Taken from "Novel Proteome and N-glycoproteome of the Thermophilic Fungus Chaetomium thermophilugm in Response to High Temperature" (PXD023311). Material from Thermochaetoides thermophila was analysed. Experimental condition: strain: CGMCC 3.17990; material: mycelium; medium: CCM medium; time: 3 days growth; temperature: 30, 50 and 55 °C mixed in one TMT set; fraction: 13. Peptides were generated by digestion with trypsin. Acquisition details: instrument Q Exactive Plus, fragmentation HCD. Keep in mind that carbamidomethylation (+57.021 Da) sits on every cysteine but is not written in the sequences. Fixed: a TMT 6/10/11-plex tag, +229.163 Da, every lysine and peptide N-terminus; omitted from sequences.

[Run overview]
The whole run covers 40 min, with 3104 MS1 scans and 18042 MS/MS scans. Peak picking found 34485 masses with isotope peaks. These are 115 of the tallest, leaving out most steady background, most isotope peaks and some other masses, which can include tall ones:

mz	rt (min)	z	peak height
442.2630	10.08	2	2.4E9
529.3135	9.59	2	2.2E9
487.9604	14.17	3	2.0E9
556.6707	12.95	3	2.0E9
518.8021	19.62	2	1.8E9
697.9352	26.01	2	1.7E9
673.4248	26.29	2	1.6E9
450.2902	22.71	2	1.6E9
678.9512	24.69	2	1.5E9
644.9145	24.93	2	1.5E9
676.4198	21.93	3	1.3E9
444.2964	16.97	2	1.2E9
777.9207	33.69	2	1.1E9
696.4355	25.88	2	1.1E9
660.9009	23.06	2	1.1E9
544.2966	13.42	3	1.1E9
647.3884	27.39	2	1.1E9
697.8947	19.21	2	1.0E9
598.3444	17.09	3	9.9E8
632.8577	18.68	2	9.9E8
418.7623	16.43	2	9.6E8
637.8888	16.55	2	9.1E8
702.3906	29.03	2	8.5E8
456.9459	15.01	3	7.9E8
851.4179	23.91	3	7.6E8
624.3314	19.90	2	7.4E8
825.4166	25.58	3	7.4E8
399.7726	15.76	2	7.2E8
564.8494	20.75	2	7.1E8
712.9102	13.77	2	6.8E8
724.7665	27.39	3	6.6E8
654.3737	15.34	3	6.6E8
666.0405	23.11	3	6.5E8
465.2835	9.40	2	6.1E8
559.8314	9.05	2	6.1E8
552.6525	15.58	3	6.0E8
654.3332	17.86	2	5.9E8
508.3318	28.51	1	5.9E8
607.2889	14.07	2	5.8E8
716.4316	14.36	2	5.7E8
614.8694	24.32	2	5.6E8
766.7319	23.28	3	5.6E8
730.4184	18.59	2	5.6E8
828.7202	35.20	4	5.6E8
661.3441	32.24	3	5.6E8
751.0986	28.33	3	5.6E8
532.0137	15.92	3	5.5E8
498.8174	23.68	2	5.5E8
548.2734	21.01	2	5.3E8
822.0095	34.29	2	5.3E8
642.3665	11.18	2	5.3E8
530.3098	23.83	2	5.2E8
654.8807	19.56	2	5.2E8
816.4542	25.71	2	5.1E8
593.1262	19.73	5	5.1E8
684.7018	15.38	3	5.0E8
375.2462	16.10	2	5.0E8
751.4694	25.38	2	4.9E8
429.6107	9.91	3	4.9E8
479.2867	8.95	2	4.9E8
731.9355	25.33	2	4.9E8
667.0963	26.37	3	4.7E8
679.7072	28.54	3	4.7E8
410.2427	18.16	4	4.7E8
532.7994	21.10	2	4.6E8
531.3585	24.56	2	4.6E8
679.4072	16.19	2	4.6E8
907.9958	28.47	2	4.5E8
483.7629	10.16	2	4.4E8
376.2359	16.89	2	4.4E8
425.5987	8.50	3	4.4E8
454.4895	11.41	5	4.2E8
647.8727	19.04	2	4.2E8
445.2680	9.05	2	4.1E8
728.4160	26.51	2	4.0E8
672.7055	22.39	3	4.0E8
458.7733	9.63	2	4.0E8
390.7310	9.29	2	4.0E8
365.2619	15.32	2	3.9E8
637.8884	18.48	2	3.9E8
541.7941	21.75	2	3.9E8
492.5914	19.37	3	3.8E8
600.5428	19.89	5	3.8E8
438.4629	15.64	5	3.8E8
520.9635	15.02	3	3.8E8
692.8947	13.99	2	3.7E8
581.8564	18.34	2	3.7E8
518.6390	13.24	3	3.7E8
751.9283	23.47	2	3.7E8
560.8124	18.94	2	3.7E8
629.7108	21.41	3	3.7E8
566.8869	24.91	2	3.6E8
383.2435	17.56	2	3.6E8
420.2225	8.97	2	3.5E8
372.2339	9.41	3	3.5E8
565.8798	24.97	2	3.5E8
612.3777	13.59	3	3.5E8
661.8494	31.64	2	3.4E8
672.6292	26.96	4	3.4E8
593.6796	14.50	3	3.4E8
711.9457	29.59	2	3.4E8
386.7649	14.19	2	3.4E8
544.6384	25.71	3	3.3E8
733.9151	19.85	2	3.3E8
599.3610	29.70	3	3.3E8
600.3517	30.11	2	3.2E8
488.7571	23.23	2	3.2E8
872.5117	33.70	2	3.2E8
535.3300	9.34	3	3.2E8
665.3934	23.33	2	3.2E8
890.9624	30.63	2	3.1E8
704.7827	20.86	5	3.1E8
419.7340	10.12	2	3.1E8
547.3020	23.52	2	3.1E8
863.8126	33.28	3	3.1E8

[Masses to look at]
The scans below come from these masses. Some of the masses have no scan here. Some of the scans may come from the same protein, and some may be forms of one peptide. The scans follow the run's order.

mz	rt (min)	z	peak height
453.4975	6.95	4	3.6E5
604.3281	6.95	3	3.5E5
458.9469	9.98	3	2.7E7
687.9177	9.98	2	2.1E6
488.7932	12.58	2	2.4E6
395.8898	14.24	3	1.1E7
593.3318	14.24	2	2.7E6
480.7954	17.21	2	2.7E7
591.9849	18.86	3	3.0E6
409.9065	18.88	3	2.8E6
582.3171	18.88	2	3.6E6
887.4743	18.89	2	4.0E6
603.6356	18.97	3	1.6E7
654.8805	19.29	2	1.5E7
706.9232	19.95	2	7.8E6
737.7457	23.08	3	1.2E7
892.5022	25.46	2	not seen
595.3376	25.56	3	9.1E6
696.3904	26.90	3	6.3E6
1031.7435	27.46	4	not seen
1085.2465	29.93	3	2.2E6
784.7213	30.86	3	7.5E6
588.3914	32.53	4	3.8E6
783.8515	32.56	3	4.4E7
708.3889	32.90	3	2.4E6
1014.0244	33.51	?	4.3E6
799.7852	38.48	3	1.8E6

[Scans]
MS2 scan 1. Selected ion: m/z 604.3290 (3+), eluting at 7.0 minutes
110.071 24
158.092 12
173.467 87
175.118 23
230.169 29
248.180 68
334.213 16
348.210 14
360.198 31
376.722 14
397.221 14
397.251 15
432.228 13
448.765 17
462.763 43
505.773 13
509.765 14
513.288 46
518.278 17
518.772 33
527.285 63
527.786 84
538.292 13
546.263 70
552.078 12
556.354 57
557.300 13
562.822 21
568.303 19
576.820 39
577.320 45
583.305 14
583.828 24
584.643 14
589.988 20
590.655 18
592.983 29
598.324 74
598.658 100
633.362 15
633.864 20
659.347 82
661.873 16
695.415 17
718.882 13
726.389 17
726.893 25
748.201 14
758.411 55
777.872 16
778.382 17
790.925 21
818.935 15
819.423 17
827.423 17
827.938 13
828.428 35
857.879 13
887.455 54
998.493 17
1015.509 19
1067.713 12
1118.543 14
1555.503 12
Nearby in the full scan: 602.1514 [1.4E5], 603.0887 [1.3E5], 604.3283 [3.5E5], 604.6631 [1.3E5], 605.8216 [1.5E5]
ID: RATHTQEVLGEQGR
Estimated probability: 99%
Protein: 40S ribosomal protein S3 (CTHT_0026360, G0S6I7, Chaetomium thermophilum)
Assigned peaks: [(110.07, "immonium H"), (158.09, "y1-NH3"), (175.12, "y1"), (230.17, "whole tag"), (348.21, "b4++"), (360.20, "y3"), (462.76, "b6++"), (518.28, "b7-H2O++"), (518.77, "b7-NH3++"), (527.29, "b7++"), (546.26, "y5"), (568.30, "b8-NH3++"), (576.82, "b8++"), (577.32, "b8++ iso1"), (598.32, "precursor-H2O+++"), (598.66, "precursor-NH3+++"), (633.36, "b9++"), (633.86, "b9++ iso1"), (659.35, "y6"), (661.87, "b10++"), (695.42, "b4"), (726.39, "b11++"), (726.89, "b11++ iso1"), (758.41, "y7"), (818.94, "b13++"), (887.46, "y8"), (998.49, "y9-NH3"), (1015.51, "y9")]

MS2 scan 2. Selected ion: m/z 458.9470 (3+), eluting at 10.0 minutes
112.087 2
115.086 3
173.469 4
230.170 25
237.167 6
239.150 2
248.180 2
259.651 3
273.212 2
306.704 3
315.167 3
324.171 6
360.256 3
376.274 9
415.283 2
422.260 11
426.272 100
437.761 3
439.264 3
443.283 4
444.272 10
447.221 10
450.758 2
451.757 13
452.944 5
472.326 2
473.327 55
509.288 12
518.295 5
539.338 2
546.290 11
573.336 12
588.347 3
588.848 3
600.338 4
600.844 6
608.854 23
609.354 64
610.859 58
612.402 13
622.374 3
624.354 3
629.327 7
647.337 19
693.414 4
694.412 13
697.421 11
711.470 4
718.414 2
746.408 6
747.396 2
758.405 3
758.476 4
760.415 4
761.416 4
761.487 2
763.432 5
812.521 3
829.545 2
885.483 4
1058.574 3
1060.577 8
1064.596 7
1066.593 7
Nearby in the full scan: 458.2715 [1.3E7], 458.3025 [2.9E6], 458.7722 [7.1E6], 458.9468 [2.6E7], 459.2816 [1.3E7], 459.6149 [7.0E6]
ID: GCVTVRPK
Estimated probability: 99%
Protein: Vacuolar protein sorting-associated protein 26-like protein (CTHT_0009750, G0S0E6, Chaetomium thermophilum)
Assigned peaks: [(112.09, "immonium R-NH3"), (230.17, "whole tag"), (237.17, "y2++"), (306.70, "y3-NH3++"), (376.27, "y1"), (447.22, "b2"), (451.76, "b6++"), (452.94, "precursor-H2O+++"), (473.33, "y2"), (518.30, "a3"), (546.29, "b3"), (612.40, "y3-NH3"), (629.33, "b4-H2O"), (647.34, "b4"), (711.47, "y4-NH3"), (718.41, "a5"), (746.41, "b5"), (812.52, "y5-NH3"), (829.55, "y5"), (885.48, "b6-NH3")]

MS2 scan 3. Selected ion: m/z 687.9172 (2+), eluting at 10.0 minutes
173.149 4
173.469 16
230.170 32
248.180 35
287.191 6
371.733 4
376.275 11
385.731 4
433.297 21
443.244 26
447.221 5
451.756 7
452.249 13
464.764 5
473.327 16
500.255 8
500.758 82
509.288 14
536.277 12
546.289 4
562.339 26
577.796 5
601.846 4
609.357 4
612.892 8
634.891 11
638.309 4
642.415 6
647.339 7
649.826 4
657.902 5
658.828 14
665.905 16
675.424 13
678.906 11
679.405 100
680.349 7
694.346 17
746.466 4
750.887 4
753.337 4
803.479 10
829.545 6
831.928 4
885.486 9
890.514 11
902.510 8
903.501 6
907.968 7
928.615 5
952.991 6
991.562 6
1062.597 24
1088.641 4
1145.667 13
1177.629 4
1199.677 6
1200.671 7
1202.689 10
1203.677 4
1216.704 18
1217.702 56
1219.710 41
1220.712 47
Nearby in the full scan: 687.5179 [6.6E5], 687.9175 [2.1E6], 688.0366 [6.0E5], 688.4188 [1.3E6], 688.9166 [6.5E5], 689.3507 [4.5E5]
Same neutral mass as scan 2, in a different charge state and at about the same time. Shared peaks include that scan's b2, b3, b4, b6++, y1, y2 and y5.
ID: GCVTVRPK
Estimated probability: 99%
Protein: Vacuolar protein sorting-associated protein 26-like protein (CTHT_0009750, G0S0E6, Chaetomium thermophilum)
Assigned peaks: [(230.17, "whole tag"), (287.19, "b1"), (376.28, "y1"), (443.24, "b6-NH3++"), (447.22, "b2"), (451.76, "b6++"), (473.33, "y2"), (546.29, "b3"), (647.34, "b4"), (678.91, "precursor-H2O++"), (679.41, "precursor-NH3++"), (829.55, "y5"), (885.49, "b6-NH3"), (902.51, "b6"), (928.62, "y6"), (1088.64, "y7")]

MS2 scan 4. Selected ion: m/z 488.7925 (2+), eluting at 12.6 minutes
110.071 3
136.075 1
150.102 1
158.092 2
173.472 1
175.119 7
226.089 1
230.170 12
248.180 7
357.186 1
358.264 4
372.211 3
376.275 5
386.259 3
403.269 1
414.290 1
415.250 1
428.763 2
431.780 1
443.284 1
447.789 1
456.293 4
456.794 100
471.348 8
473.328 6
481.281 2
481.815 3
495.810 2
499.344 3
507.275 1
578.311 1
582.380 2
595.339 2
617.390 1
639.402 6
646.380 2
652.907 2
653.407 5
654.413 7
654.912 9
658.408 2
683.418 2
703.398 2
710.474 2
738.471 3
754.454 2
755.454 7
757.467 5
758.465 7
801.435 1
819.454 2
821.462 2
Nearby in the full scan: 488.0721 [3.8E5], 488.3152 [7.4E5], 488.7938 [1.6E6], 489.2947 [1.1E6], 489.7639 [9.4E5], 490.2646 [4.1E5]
ID: GVIM[Oxidation]GVR
Estimated probability: 85%
Protein: Multifunctional tryptophan biosynthesis protein (CTHT_0070860, G0SFH6, Chaetomium thermophilum)
Assigned peaks: [(158.09, "y1-NH3"), (175.12, "y1"), (230.17, "whole tag"), (358.26, "a2"), (386.26, "b2"), (456.79, "precursor-CH4SO++"), (471.35, "a3"), (499.34, "b3"), (582.38, "b4-CH4SO"), (639.40, "b5-CH4SO"), (646.38, "b4"), (703.40, "b5"), (738.47, "b6-CH4SO")]

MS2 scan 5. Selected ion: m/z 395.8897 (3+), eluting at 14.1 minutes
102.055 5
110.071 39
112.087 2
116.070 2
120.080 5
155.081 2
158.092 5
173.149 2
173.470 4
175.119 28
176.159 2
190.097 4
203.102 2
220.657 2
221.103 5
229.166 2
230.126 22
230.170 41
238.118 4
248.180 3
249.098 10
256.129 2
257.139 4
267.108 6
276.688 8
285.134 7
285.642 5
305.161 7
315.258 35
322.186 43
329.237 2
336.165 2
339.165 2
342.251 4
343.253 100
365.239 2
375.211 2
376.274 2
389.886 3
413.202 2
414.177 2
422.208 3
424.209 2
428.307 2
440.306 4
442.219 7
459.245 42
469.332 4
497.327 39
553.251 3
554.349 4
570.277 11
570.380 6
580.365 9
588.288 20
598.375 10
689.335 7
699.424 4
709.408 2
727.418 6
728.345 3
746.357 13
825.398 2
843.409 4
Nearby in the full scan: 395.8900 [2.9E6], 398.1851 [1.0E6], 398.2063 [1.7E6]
ID: IPGTEHFR
Estimated probability: 99%
Protein: Uncharacterized protein (CTHT_0054990, G0SBW1, Chaetomium thermophilum)
Assigned peaks: [(102.06, "immonium E"), (110.07, "immonium H"), (112.09, "immonium R-NH3"), (120.08, "immonium F"), (155.08, "int PG"), (158.09, "y1-NH3"), (175.12, "y1"), (230.13, "y3++"), (230.17, "whole tag"), (238.12, "int PGT-H2O"), (249.10, "int EH-H2O"), (256.13, "int PGT"), (257.14, "int HF-CO"), (267.11, "int EH"), (285.13, "int HF"), (285.64, "y4-H2O++"), (305.16, "y2-NH3"), (315.26, "a1"), (322.19, "y2"), (336.17, "y5-H2O++"), (343.25, "b1"), (389.89, "precursor-H2O+++"), (413.20, "y7-H2O++"), (414.18, "int EHF"), (422.21, "y7++"), (440.31, "b2"), (442.22, "y3-NH3"), (459.25, "y3"), (469.33, "a3"), (497.33, "b3"), (570.28, "y4-H2O"), (570.38, "a4"), (580.37, "b4-H2O"), (588.29, "y4"), (598.38, "b4"), (689.34, "y5"), (699.42, "a5"), (709.41, "b5-H2O"), (727.42, "b5"), (728.35, "y6-H2O"), (746.36, "y6"), (825.40, "y7-H2O"), (843.41, "y7")]

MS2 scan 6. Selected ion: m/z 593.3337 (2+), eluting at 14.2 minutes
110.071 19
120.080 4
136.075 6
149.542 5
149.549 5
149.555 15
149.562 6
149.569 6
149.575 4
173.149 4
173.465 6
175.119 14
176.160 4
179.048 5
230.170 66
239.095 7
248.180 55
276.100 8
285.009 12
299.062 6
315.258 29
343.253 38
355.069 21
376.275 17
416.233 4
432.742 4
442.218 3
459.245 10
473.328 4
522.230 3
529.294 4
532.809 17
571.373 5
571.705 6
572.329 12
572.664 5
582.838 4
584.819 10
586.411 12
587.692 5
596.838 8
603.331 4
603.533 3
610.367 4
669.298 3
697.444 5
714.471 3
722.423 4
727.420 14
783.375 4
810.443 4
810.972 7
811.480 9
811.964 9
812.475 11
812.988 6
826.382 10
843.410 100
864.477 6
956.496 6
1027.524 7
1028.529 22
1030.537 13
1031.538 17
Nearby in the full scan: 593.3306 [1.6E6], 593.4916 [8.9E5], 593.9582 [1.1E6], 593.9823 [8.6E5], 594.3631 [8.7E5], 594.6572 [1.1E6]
Same neutral mass as scan 5, in a different charge state and at about the same time. The peaks in common include scan 5's b1, b5, y1, y3 and y7.
ID: IPGTEHFR
Estimated probability: 85%
Protein: Uncharacterized protein (CTHT_0054990, G0SBW1, Chaetomium thermophilum)
Assigned peaks: [(110.07, "immonium H"), (120.08, "immonium F"), (175.12, "y1"), (230.17, "whole tag"), (315.26, "a1"), (343.25, "b1"), (432.74, "b6++"), (442.22, "y3-NH3"), (459.25, "y3"), (522.23, "int PGTEH"), (584.82, "precursor-NH3++"), (669.30, "int PGTEHF"), (727.42, "b5"), (826.38, "y7-NH3"), (843.41, "y7"), (864.48, "b6")]

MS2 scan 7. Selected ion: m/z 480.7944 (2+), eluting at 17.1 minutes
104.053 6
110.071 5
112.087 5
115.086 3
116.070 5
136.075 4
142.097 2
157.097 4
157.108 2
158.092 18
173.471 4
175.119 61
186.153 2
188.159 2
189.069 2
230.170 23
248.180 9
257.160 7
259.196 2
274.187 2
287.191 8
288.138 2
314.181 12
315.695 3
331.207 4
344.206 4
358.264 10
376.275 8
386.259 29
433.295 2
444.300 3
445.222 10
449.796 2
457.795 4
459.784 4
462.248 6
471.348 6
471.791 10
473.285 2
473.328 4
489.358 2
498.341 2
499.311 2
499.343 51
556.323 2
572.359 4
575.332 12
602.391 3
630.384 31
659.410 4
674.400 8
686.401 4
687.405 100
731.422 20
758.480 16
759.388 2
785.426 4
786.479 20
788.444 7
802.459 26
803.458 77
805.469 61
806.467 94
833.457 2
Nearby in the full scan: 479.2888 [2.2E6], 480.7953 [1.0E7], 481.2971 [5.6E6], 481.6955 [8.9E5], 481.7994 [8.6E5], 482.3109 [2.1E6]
Compared with scan 4, this peptide measures about 16.00 Da lighter. Shared peaks include that scan's b2, b3 and y1. Moved by the same mass: scan 4's b4 to 630.38, b5 to 687.41.
ID: GVIMGVR
Estimated probability: 95%
Protein: Multifunctional tryptophan biosynthesis protein (CTHT_0070860, G0SFH6, Chaetomium thermophilum)
Assigned peaks: [(104.05, "immonium M"), (112.09, "immonium R-NH3"), (157.10, "int GV"), (157.11, "y1-H2O"), (158.09, "y1-NH3"), (175.12, "y1"), (189.07, "int MG"), (230.17, "whole tag"), (257.16, "y2-NH3"), (259.20, "a1"), (274.19, "y2"), (287.19, "b1"), (288.14, "int MGV"), (314.18, "y3-NH3"), (331.21, "y3"), (358.26, "a2"), (386.26, "b2"), (445.22, "y4-NH3"), (462.25, "y4"), (471.35, "a3"), (471.79, "precursor-H2O++"), (499.34, "b3"), (575.33, "y5"), (602.39, "a4"), (630.38, "b4"), (659.41, "a5"), (674.40, "y6"), (687.41, "b5"), (758.48, "a6"), (786.48, "b6")]

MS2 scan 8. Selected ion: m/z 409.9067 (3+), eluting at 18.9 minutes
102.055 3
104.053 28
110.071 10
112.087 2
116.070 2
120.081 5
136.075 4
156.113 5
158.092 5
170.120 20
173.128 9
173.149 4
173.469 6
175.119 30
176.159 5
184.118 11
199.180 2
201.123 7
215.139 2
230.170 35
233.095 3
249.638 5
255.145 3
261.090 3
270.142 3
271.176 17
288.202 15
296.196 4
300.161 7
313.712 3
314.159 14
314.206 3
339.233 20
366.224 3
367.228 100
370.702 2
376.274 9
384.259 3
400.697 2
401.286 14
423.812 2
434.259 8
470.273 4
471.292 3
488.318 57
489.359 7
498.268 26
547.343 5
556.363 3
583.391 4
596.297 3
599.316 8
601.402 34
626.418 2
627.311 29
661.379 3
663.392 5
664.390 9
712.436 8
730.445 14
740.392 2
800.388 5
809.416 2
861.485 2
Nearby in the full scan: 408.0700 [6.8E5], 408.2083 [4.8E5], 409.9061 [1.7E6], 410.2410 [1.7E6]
ID: HMELSIIR
Estimated probability: 99%
Protein: Vacuolar protein sorting-associated protein 26-like protein (CTHT_0009750, G0S0E6, Chaetomium thermophilum)
Assigned peaks: [(102.06, "immonium E"), (104.05, "immonium M"), (110.07, "immonium H"), (112.09, "immonium R-NH3"), (158.09, "y1-NH3"), (173.13, "int LS-CO"), (175.12, "y1"), (184.12, "b1++"), (201.12, "int LS"), (230.17, "whole tag"), (233.10, "int ME-CO"), (249.64, "b2++"), (261.09, "int ME"), (271.18, "y2-NH3"), (288.20, "y2"), (296.20, "int LSI-H2O"), (314.16, "b3++"), (314.21, "int LSI"), (339.23, "a1"), (367.23, "b1"), (370.70, "b4++"), (384.26, "y3-NH3"), (401.29, "y3"), (470.27, "a2"), (471.29, "y4-NH3"), (488.32, "y4"), (498.27, "b2"), (583.39, "y5-H2O"), (599.32, "a3"), (601.40, "y5"), (627.31, "b3"), (712.44, "y6-H2O"), (730.45, "y6"), (740.39, "b4"), (809.42, "b5-H2O"), (861.49, "y7")]

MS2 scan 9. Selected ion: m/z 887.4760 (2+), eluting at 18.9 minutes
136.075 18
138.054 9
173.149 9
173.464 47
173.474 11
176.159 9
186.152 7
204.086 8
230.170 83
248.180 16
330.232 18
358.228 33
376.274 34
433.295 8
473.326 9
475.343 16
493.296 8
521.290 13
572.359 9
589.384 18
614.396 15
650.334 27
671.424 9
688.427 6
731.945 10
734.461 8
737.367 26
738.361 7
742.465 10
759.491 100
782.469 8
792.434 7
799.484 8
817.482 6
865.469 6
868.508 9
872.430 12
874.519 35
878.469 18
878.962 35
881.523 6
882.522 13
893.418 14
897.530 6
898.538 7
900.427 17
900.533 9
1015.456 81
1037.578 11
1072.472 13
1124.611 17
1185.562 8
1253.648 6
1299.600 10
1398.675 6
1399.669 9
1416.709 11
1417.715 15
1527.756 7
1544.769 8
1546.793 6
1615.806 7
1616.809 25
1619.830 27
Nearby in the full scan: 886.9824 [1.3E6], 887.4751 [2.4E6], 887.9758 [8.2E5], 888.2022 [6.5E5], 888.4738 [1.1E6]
ID: QYESYN[Deamidated]GINVK
Estimated probability: 99%
Protein: Vacuolar protein sorting-associated protein 26-like protein (CTHT_0009750, G0S0E6, Chaetomium thermophilum)
Assigned peaks: [(136.08, "immonium Y"), (230.17, "whole tag"), (330.23, "a1"), (358.23, "b1"), (376.27, "y1"), (475.34, "y2"), (493.30, "a2"), (521.29, "b2"), (572.36, "y3-NH3"), (589.38, "y3"), (650.33, "b3"), (737.37, "b4"), (742.47, "y5-NH3"), (759.49, "y5"), (872.43, "a5"), (874.52, "y6"), (878.47, "precursor-H2O++"), (878.96, "precursor-NH3++"), (900.43, "b5"), (1015.46, "b6"), (1037.58, "y7"), (1072.47, "b7"), (1124.61, "y8"), (1185.56, "b8"), (1253.65, "y9"), (1299.60, "b9"), (1398.68, "b10"), (1399.67, "b10 iso1"), (1416.71, "y10"), (1417.72, "y10 iso1")]

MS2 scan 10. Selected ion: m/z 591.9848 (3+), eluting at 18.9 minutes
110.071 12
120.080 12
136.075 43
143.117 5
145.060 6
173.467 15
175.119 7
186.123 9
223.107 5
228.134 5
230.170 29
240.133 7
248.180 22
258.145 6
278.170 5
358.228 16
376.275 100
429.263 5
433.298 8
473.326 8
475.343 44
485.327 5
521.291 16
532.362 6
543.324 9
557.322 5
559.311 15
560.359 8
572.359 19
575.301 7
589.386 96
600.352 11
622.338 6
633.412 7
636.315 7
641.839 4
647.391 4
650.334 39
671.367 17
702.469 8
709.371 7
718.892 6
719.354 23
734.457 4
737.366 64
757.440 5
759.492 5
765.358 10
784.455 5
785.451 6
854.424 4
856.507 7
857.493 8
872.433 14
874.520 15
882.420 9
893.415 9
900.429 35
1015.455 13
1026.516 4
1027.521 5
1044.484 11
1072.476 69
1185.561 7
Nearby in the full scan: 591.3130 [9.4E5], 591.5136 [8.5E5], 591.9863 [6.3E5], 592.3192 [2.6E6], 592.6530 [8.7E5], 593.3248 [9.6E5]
Same neutral mass as scan 9, in a different charge state and at about the same time. Shared peaks include that scan's b6, b7, b8, y1, y2, y3, y5 and y6.
ID: QYESYN[Deamidated]GINVK
Estimated probability: 99%
Protein: Vacuolar protein sorting-associated protein 26-like protein (CTHT_0009750, G0S0E6, Chaetomium thermophilum)
Assigned peaks: [(136.08, "immonium Y"), (228.13, "int IN"), (230.17, "whole tag"), (358.23, "b1"), (376.28, "y1"), (475.34, "y2"), (521.29, "b2"), (572.36, "y3-NH3"), (589.39, "y3"), (622.34, "a3"), (650.33, "b3"), (702.47, "y4"), (709.37, "a4"), (719.35, "b4-H2O"), (737.37, "b4"), (759.49, "y5"), (857.49, "y6-NH3"), (872.43, "a5"), (874.52, "y6"), (882.42, "b5-H2O"), (900.43, "b5"), (1015.46, "b6"), (1044.48, "a7"), (1072.48, "b7"), (1185.56, "b8")]

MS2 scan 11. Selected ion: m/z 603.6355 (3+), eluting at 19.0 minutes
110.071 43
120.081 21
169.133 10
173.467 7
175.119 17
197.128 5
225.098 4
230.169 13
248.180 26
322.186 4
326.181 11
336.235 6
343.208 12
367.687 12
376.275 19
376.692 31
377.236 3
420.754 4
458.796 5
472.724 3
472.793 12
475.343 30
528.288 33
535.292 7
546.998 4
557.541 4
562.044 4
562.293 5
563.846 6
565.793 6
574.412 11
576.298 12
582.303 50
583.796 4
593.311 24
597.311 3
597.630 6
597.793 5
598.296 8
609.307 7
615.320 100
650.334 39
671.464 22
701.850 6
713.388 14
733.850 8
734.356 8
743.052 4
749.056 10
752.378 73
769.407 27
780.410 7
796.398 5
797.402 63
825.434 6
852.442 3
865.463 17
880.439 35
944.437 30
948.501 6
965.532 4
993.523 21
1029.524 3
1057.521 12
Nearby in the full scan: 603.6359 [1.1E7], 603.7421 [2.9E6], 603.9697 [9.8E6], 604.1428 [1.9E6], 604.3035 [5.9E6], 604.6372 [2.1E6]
ID: FTDGFM[Oxidation]IHSGQPAR
Estimated probability: 99%
Protein: 40S ribosomal protein S3 (CTHT_0026360, G0S6I7, Chaetomium thermophilum)
Assigned peaks: [(110.07, "immonium H"), (120.08, "immonium F"), (175.12, "y1"), (225.10, "int HS"), (230.17, "whole tag"), (326.18, "y3-NH3"), (343.21, "y3"), (367.69, "y7-H2O++"), (376.69, "y7++"), (377.24, "b1"), (528.29, "y5"), (582.30, "precursor-CH4SO+++"), (593.31, "b3"), (597.31, "y6-H2O"), (597.63, "precursor-H2O+++"), (597.79, "b8++"), (598.30, "y6-NH3"), (615.32, "y6"), (650.33, "b4"), (733.85, "b11++"), (734.36, "b11++ iso1"), (752.38, "y7"), (769.41, "a5"), (797.40, "b5"), (865.46, "y8"), (880.44, "b6-CH4SO"), (944.44, "b6"), (948.50, "y9-CH4SO"), (993.52, "b7-CH4SO"), (1029.52, "a7"), (1057.52, "b7")]

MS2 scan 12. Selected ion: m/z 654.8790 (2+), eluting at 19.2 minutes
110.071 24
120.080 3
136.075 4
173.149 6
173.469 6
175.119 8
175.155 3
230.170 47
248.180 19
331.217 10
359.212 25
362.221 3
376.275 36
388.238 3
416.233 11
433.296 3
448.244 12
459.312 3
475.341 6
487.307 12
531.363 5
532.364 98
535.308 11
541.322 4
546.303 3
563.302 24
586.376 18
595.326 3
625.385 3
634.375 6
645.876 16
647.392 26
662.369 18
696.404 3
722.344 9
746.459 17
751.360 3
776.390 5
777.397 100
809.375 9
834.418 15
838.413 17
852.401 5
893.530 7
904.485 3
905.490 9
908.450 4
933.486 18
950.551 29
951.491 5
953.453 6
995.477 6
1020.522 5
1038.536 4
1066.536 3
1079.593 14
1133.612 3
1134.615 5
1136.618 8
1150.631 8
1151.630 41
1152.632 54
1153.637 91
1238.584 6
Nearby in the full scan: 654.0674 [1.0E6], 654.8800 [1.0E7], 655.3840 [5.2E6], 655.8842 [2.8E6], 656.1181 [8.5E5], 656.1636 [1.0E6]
ID: EGFVDGVK
Estimated probability: 99%
Protein: Heat shock protein 70-like protein (CTHT_0015230, G0S1X9, Chaetomium thermophilum)
Assigned peaks: [(120.08, "immonium F"), (230.17, "whole tag"), (331.22, "a1"), (359.21, "b1"), (376.28, "y1"), (388.24, "a2"), (416.23, "b2"), (475.34, "y2"), (532.36, "y3"), (535.31, "a3"), (563.30, "b3"), (634.38, "a4"), (645.88, "precursor-H2O++"), (647.39, "y4"), (662.37, "b4"), (746.46, "y5"), (777.40, "b5"), (834.42, "b6"), (893.53, "y6"), (905.49, "a7"), (933.49, "b7"), (950.55, "y7")]

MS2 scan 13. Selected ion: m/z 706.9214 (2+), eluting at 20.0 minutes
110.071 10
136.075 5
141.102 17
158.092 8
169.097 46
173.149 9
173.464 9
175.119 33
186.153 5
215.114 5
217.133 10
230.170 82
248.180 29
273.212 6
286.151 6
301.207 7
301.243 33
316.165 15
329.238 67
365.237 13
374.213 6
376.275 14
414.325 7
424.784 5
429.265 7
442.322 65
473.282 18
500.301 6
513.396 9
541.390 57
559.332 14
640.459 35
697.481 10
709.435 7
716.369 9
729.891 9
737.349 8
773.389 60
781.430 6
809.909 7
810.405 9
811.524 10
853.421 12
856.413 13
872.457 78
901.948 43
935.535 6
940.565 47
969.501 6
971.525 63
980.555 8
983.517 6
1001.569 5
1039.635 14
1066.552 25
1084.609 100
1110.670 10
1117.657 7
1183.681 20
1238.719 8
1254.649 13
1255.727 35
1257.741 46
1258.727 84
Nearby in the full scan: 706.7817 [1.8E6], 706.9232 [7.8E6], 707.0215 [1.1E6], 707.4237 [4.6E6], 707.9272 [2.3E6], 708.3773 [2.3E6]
ID: VLVVGGGEVAAGR
Estimated probability: 99%
Protein: precorrin-2 dehydrogenase (CTHT_0064810, G0SG27, Chaetomium thermophilum)
Assigned peaks: [(158.09, "y1-NH3"), (175.12, "y1"), (215.11, "y2-NH3"), (230.17, "whole tag"), (286.15, "y3-NH3"), (301.24, "a1"), (329.24, "b1"), (374.21, "y4"), (414.33, "a2"), (442.32, "b2"), (473.28, "y5"), (513.40, "a3"), (541.39, "b3"), (640.46, "b4"), (697.48, "b5"), (716.37, "y8"), (773.39, "y9"), (811.52, "b7"), (872.46, "y10"), (940.57, "b8"), (971.53, "y11"), (1039.64, "b9"), (1084.61, "y12"), (1110.67, "b10"), (1238.72, "b12")]

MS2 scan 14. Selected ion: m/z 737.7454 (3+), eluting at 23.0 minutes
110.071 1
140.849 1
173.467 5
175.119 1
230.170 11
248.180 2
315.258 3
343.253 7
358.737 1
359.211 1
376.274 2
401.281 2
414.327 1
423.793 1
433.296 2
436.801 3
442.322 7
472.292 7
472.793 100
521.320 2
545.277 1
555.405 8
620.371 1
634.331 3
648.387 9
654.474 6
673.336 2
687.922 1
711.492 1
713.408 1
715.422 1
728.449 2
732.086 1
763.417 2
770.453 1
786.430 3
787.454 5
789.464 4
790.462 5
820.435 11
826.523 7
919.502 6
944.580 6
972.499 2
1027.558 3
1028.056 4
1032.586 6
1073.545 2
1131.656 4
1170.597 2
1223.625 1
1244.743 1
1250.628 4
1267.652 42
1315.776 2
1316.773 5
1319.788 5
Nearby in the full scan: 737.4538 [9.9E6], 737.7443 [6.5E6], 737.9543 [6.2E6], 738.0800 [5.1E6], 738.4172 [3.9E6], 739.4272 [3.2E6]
ID: EKLDPPTWLQQNAGR
Estimated probability: 99%
Protein: Putative ubiquitin binding protein (CTHT_0004050, G0RZS8, Chaetomium thermophilum)
Assigned peaks: [(175.12, "y1"), (230.17, "whole tag"), (358.74, "b2++"), (359.21, "b1"), (472.79, "b4++"), (521.32, "b5++"), (545.28, "y5"), (620.37, "b7++"), (634.33, "y11++"), (673.34, "y6"), (713.41, "b8++"), (944.58, "b4"), (972.50, "y8"), (1073.55, "y9"), (1170.60, "y10"), (1250.63, "y11-NH3"), (1267.65, "y11")]

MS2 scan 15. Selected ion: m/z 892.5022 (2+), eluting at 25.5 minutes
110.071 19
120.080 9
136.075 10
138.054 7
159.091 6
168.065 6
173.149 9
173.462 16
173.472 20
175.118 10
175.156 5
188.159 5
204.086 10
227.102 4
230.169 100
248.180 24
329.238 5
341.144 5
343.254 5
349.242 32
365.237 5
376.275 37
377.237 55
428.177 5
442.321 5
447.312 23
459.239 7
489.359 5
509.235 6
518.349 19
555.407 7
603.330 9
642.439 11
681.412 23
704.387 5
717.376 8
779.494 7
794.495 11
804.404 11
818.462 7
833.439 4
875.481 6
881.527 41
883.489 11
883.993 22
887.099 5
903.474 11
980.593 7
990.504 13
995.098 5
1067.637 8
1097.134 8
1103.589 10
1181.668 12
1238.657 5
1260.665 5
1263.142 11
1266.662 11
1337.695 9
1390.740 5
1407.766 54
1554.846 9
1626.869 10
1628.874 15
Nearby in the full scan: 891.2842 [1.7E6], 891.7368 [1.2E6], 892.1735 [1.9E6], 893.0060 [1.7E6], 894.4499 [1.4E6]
ID: FPENSVSLYAAK
Estimated probability: 99%
Protein: 40S ribosomal protein S3 (CTHT_0026360, G0S6I7, Chaetomium thermophilum)
Assigned peaks: [(120.08, "immonium F"), (136.08, "immonium Y"), (227.10, "int PE"), (230.17, "whole tag"), (341.14, "int PEN"), (349.24, "a1"), (376.28, "y1"), (377.24, "b1"), (428.18, "int PENS"), (447.31, "y2"), (518.35, "y3"), (603.33, "b3"), (681.41, "y4"), (704.39, "y11++"), (717.38, "b4"), (794.50, "y5"), (804.40, "b5"), (875.48, "a6"), (881.53, "y6"), (883.49, "precursor-H2O++"), (883.99, "precursor-NH3++"), (903.47, "b6"), (980.59, "y7"), (990.50, "b7"), (1103.59, "b8"), (1181.67, "y9"), (1238.66, "a9"), (1266.66, "b9"), (1337.70, "b10"), (1407.77, "y11")]

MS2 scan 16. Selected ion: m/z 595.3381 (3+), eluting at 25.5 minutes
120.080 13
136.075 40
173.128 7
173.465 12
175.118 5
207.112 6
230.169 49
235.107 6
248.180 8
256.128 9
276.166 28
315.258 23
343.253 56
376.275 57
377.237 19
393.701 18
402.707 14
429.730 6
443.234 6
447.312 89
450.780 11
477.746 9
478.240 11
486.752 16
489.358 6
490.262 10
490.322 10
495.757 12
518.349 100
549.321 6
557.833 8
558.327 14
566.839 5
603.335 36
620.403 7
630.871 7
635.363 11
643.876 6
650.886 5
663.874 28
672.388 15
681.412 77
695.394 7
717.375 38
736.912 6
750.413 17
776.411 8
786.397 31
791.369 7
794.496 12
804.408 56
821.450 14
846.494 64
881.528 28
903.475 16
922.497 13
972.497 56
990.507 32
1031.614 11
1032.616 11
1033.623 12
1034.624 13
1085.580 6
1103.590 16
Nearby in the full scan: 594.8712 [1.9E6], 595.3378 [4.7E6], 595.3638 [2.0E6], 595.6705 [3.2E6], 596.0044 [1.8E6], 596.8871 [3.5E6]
Same neutral mass as scan 15, at another charge and at about the same time. The peaks in common include scan 15's b7, b8, y1, y2, y3, y4, y5 and y6.
ID: FPENSVSLYAAK
Estimated probability: 99%
Protein: 40S ribosomal protein S3 (CTHT_0026360, G0S6I7, Chaetomium thermophilum)
Assigned peaks: [(120.08, "immonium F"), (136.08, "immonium Y"), (207.11, "int YA-CO"), (230.17, "whole tag"), (235.11, "int YA"), (376.28, "y1"), (377.24, "b1"), (447.31, "y2"), (518.35, "y3"), (603.34, "b3"), (681.41, "y4"), (717.38, "b4"), (776.41, "a5"), (786.40, "b5-H2O"), (794.50, "y5"), (804.41, "b5"), (881.53, "y6"), (903.48, "b6"), (972.50, "b7-H2O"), (990.51, "b7"), (1085.58, "b8-H2O"), (1103.59, "b8")]

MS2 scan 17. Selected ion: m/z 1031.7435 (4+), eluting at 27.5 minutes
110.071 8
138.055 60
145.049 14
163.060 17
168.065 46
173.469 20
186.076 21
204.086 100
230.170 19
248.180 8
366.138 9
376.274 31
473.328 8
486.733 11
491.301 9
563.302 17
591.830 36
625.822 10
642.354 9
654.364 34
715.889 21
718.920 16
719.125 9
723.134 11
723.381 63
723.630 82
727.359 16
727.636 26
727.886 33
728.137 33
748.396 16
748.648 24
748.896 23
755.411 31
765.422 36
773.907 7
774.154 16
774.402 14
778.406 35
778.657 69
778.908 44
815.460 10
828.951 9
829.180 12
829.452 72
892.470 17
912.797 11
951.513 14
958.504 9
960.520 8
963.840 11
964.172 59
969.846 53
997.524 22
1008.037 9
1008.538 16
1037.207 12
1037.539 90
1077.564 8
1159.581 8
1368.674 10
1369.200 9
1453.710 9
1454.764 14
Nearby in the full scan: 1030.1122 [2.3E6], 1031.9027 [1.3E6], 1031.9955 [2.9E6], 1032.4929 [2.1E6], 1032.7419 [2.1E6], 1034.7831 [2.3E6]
ID: FADKFDTFVQPFN[Glycan:HexNAc2Hex5]HTYDK
Estimated probability: 90%
Protein: Peptide hydrolase (CTHT_0050060, G0SBF2, Chaetomium thermophilum)
Assigned peaks: [(110.07, "immonium H"), (138.06, "HexNAc fragment oxonium"), (168.07, "HexNAc-2H2O oxonium"), (186.08, "HexNAc-H2O oxonium"), (204.09, "HexNAc oxonium"), (230.17, "whole tag"), (366.14, "HexHexNAc oxonium"), (376.27, "y1"), (491.30, "y2"), (563.30, "b3"), (591.83, "b6++"), (625.82, "y8++"), (642.35, "b7++"), (654.36, "y3"), (715.89, "b8++"), (727.64, "Y0++++"), (727.89, "Y0++++ iso1"), (728.14, "Y0++++ iso2"), (755.41, "y4"), (765.42, "b9++"), (778.41, "Y1++++"), (778.66, "Y1++++ iso1"), (778.91, "Y1++++ iso2"), (829.18, "Y2++++"), (829.45, "b10++"), (892.47, "y5"), (951.51, "b12++"), (969.85, "Y0+++"), (1008.54, "b13++"), (1037.54, "Y1+++")]

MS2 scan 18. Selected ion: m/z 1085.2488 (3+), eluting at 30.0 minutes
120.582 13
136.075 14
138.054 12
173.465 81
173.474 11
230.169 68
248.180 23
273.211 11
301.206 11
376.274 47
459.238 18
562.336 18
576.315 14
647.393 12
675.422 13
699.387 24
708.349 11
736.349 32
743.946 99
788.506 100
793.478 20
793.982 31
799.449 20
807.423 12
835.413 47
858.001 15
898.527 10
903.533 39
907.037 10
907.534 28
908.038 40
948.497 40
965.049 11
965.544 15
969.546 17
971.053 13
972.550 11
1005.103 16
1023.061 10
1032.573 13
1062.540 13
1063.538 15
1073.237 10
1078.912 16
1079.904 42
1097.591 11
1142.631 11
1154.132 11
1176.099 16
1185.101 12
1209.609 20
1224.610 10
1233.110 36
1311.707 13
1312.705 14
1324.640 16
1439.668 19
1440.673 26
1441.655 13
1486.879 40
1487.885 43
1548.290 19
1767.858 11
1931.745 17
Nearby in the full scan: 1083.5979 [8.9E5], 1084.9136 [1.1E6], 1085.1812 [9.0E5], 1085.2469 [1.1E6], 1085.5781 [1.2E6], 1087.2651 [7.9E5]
ID: not identified

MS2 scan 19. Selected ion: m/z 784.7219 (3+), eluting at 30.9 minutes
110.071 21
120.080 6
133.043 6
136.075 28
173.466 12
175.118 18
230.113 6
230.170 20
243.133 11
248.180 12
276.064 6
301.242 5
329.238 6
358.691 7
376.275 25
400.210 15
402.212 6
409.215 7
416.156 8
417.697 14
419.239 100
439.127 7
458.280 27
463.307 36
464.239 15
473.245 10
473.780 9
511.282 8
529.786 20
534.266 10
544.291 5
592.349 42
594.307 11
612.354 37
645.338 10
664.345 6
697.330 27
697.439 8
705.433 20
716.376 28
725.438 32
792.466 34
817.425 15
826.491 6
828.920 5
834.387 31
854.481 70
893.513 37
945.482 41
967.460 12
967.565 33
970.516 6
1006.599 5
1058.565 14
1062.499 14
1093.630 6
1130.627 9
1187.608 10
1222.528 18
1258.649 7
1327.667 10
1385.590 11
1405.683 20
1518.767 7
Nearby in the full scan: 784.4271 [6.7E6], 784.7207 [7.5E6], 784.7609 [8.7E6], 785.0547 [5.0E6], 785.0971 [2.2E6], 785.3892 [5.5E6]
ID: VEPGIELYCDIHYDPFR
Estimated probability: 99%
Protein: Alpha-1,2-mannosyltransferase-like protein (CTHT_0037130, G0S7Q1, Chaetomium thermophilum)
Assigned peaks: [(110.07, "immonium H"), (120.08, "immonium F"), (133.04, "immonium C(cam)"), (136.08, "immonium Y"), (175.12, "y1"), (230.17, "whole tag"), (243.13, "int IE"), (276.06, "int CD"), (301.24, "a1"), (329.24, "b1"), (402.21, "y3-NH3"), (416.16, "int HYD"), (417.70, "y6++"), (419.24, "y3"), (439.13, "int YCD"), (458.28, "b2"), (534.27, "y4"), (612.35, "b4"), (697.33, "y5"), (697.44, "a5"), (725.44, "b5"), (826.49, "a6"), (834.39, "y6"), (854.48, "b6"), (967.46, "b14++"), (967.57, "b7"), (1062.50, "y8"), (1130.63, "b8"), (1222.53, "y9"), (1385.59, "y10"), (1405.68, "b10"), (1518.77, "b11")]

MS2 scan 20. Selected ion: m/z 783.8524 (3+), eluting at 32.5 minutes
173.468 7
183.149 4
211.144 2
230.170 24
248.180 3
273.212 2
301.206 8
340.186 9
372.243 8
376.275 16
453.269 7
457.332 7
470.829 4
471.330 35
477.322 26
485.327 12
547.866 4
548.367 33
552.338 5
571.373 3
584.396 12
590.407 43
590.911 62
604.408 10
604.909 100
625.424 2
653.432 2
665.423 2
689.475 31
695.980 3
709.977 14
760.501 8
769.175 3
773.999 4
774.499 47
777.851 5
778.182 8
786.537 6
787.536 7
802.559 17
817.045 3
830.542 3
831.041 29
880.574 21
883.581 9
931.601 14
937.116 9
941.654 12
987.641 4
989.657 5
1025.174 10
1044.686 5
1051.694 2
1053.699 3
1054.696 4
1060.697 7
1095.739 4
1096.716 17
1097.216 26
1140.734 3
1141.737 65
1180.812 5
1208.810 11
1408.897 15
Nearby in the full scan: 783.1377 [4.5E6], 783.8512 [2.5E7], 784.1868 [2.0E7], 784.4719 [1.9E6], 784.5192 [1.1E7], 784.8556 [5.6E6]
ID: AALVKPGIPLEIVLTK
Estimated probability: 99%
Protein: Heat shock protein 70-like protein (CTHT_0015230, G0S1X9, Chaetomium thermophilum)
Assigned peaks: [(183.15, "int IP-CO"), (211.14, "int IP"), (230.17, "whole tag"), (273.21, "a1"), (301.21, "b1"), (340.19, "int PLE"), (372.24, "b2"), (376.28, "y1"), (453.27, "int IPLE"), (457.33, "a3"), (471.33, "b5++"), (477.32, "y2"), (485.33, "b3"), (548.37, "b7++"), (552.34, "int PLEIV"), (571.37, "y8++"), (584.40, "b4"), (590.41, "y3"), (604.91, "b8++"), (625.42, "int KPGI"), (653.43, "b9++"), (665.42, "int PLEIVL"), (689.48, "y4"), (709.98, "b10++"), (774.50, "b11++"), (777.85, "precursor-H2O+++"), (778.18, "precursor-NH3+++"), (802.56, "y5"), (831.04, "b12++"), (880.57, "b13++"), (883.58, "y12++"), (931.60, "y6"), (937.12, "b14++"), (941.65, "b5"), (987.64, "b15++"), (989.66, "y14++"), (1025.17, "y15++"), (1044.69, "y7"), (1141.74, "y8"), (1180.81, "a8"), (1208.81, "b8"), (1408.90, "y11")]

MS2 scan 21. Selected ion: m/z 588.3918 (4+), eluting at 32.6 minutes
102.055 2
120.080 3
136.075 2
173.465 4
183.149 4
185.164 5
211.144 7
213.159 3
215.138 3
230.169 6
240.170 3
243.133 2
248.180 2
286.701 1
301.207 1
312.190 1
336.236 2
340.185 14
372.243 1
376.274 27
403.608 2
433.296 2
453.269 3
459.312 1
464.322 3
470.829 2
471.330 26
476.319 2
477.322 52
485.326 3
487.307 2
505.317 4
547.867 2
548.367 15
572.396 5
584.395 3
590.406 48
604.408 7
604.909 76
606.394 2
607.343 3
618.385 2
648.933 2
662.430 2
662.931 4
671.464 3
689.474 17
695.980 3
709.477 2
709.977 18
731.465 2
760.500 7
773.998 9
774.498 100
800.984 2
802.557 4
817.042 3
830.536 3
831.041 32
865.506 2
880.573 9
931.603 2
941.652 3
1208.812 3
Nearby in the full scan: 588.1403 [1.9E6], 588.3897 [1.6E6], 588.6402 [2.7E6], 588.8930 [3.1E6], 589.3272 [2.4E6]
ID: AALVKPGIPLEIVLTK at M+1
Estimated probability: 99%
Protein: Heat shock protein 70-like protein (CTHT_0015230, G0S1X9, Chaetomium thermophilum)
Assigned peaks: [(102.06, "immonium E"), (183.15, "int IP-CO"), (185.16, "int LV-CO"), (211.14, "int IP"), (213.16, "int LV"), (215.14, "int LT"), (230.17, "whole tag"), (243.13, "int LE"), (286.70, "y3-H2O++"), (301.21, "b1"), (336.24, "y4-H2O++"), (340.19, "int PLE"), (372.24, "b2"), (376.27, "y1"), (453.27, "int IPLE"), (459.31, "y2-H2O"), (471.33, "b5++"), (477.32, "y2"), (485.33, "b3"), (548.37, "b7++"), (572.40, "y3-H2O"), (584.40, "b4"), (590.41, "y3"), (604.91, "b8++"), (607.34, "int PGIPLE"), (671.46, "y4-H2O"), (689.47, "y4"), (709.98, "b10++"), (774.50, "b11++"), (802.56, "y5"), (831.04, "b12++"), (880.57, "b13++"), (931.60, "y6"), (941.65, "b5"), (1208.81, "b8")]

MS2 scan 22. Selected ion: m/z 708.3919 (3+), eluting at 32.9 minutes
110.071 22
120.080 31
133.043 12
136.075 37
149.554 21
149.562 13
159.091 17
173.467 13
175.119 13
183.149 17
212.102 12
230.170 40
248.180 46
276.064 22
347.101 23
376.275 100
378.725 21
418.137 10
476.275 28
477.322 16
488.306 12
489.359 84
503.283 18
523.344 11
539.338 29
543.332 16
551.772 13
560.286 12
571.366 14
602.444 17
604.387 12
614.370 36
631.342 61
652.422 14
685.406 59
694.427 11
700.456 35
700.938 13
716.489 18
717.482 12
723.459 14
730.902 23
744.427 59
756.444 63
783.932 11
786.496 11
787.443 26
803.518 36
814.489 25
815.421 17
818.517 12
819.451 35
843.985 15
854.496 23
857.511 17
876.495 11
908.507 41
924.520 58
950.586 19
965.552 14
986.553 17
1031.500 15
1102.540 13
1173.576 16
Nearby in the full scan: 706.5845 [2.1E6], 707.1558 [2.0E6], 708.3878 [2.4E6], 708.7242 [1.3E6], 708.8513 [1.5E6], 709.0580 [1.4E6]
ID: EALAAACDAAFSNLLK
Estimated probability: 99%
Protein: DNA mismatch repair protein (CTHT_0057300, G0SCI0, Chaetomium thermophilum)
Assigned peaks: [(120.08, "immonium F"), (133.04, "immonium C(cam)"), (230.17, "whole tag"), (347.10, "int ACD"), (376.28, "y1"), (418.14, "int AACD"), (489.36, "y2"), (543.33, "b3"), (602.44, "y3"), (614.37, "b4"), (685.41, "b5"), (716.49, "y4"), (756.44, "b6"), (786.50, "y5-NH3"), (803.52, "y5"), (950.59, "y6"), (1031.50, "b8"), (1102.54, "b9"), (1173.58, "b10")]

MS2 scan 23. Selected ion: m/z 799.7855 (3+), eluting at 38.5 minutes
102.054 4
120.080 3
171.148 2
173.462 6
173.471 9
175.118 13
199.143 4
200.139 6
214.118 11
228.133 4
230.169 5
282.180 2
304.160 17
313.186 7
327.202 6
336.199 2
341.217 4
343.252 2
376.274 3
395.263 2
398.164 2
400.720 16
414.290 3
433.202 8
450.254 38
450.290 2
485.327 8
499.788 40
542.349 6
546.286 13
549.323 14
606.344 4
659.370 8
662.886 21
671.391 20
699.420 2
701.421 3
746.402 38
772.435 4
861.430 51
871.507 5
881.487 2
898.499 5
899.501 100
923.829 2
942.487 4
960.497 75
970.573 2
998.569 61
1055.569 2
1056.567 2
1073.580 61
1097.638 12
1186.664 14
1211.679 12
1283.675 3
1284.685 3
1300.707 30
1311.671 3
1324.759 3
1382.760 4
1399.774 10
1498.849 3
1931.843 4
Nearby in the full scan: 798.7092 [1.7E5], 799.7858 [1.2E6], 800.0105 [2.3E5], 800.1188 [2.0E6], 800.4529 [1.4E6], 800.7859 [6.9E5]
ID: LAAGEEVVVNLLVDSIIEER
Estimated probability: 99%
Protein: Peptide hydrolase (CTHT_0050060, G0SBF2, Chaetomium thermophilum)
Assigned peaks: [(102.05, "immonium E"), (171.15, "int VV-CO"), (175.12, "y1"), (199.14, "int VV"), (200.14, "int NL-CO"), (214.12, "int VN"), (228.13, "int NL"), (230.17, "whole tag"), (304.16, "y2"), (313.19, "int VVN"), (327.20, "int VNL"), (341.22, "int NLL"), (343.25, "b1"), (414.29, "b2"), (433.20, "y3"), (485.33, "b3"), (542.35, "b4"), (546.29, "y4"), (659.37, "y5"), (671.39, "b5"), (746.40, "y6"), (861.43, "y7"), (871.51, "a7"), (881.49, "b7-H2O"), (899.50, "b7"), (942.49, "y8-H2O"), (960.50, "y8"), (970.57, "a8"), (998.57, "b8"), (1055.57, "y9-H2O"), (1056.57, "y9-H2O iso1"), (1073.58, "y9"), (1097.64, "b9"), (1186.66, "y10"), (1211.68, "b10"), (1283.68, "y11-NH3"), (1284.69, "y11-NH3 iso1"), (1300.71, "y11"), (1324.76, "b11"), (1382.76, "y12-NH3"), (1399.77, "y12"), (1498.85, "y13")]

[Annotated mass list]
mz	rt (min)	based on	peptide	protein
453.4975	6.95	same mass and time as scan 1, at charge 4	RATHTQEVLGEQGR	40S ribosomal protein S3 (G0S6I7)
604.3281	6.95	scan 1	RATHTQEVLGEQGR	40S ribosomal protein S3 (G0S6I7)
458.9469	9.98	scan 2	GCVTVRPK	Vacuolar protein sorting-associated protein 26-like protein (G0S0E6)
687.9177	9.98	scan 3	GCVTVRPK	Vacuolar protein sorting-associated protein 26-like protein (G0S0E6)
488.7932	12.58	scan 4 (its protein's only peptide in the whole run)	GVIM[Oxidation]GVR	Multifunctional tryptophan biosynthesis protein (G0SFH6) (rests on one peptide)
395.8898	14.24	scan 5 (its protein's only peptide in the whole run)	IPGTEHFR	Uncharacterized protein (G0SBW1) (rests on one peptide)
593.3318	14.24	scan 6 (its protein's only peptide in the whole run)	IPGTEHFR	Uncharacterized protein (G0SBW1) (rests on one peptide)
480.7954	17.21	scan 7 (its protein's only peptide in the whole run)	GVIMGVR	Multifunctional tryptophan biosynthesis protein (G0SFH6) (rests on one peptide)
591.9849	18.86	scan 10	QYESYN[Deamidated]GINVK	Vacuolar protein sorting-associated protein 26-like protein (G0S0E6)
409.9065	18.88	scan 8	HMELSIIR	Vacuolar protein sorting-associated protein 26-like protein (G0S0E6)
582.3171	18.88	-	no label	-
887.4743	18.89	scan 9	QYESYN[Deamidated]GINVK	Vacuolar protein sorting-associated protein 26-like protein (G0S0E6)
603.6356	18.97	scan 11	FTDGFM[Oxidation]IHSGQPAR	40S ribosomal protein S3 (G0S6I7)
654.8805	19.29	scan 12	EGFVDGVK	Heat shock protein 70-like protein (G0S1X9)
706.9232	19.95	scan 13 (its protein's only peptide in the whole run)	VLVVGGGEVAAGR	precorrin-2 dehydrogenase (G0SG27) (rests on one peptide)
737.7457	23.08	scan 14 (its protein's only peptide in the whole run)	EKLDPPTWLQQNAGR	Putative ubiquitin binding protein (G0RZS8) (rests on one peptide)
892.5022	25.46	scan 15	FPENSVSLYAAK	40S ribosomal protein S3 (G0S6I7)
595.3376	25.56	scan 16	FPENSVSLYAAK	40S ribosomal protein S3 (G0S6I7)
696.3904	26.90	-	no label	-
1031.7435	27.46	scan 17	FADKFDTFVQPFN[Glycan:HexNAc2Hex5]HTYDK	Peptide hydrolase (G0SBF2)
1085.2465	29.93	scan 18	no label	-
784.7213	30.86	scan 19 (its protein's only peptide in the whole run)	VEPGIELYCDIHYDPFR	Alpha-1,2-mannosyltransferase-like protein (G0S7Q1) (rests on one peptide)
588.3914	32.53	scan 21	AALVKPGIPLEIVLTK at M+1	Heat shock protein 70-like protein (G0S1X9)
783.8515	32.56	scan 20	AALVKPGIPLEIVLTK	Heat shock protein 70-like protein (G0S1X9)
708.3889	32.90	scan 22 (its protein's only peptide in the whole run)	EALAAACDAAFSNLLK	DNA mismatch repair protein (G0SCI0) (rests on one peptide)
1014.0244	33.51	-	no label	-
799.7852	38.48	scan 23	LAAGEEVVVNLLVDSIIEER	Peptide hydrolase (G0SBF2)

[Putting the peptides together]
- Scans 1, 11, 15 and 16: 3 peptides of 40S ribosomal protein S3 (CTHT_0026360, G0S6I7, Chaetomium thermophilum). These scans cover residues 54-67, 82-93 and 155-168 of its 254 residues.
- Scans 2, 3, 8, 9 and 10: 3 peptides of Vacuolar protein sorting-associated protein 26-like protein (CTHT_0009750, G0S0E6, Chaetomium thermophilum). These scans cover residues 47-54, 113-123 and 202-209 of its 316 residues.
- Scans 12, 20 and 21: 2 peptides of Heat shock protein 70-like protein (CTHT_0015230, G0S1X9, Chaetomium thermophilum). These scans cover residues 40-55 and 583-590 of its 1037 residues.
- Scans 17 and 23: 2 peptides of Peptide hydrolase (CTHT_0050060, G0SBF2, Chaetomium thermophilum). These scans cover residues 76-93 and 222-241 of its 486 residues.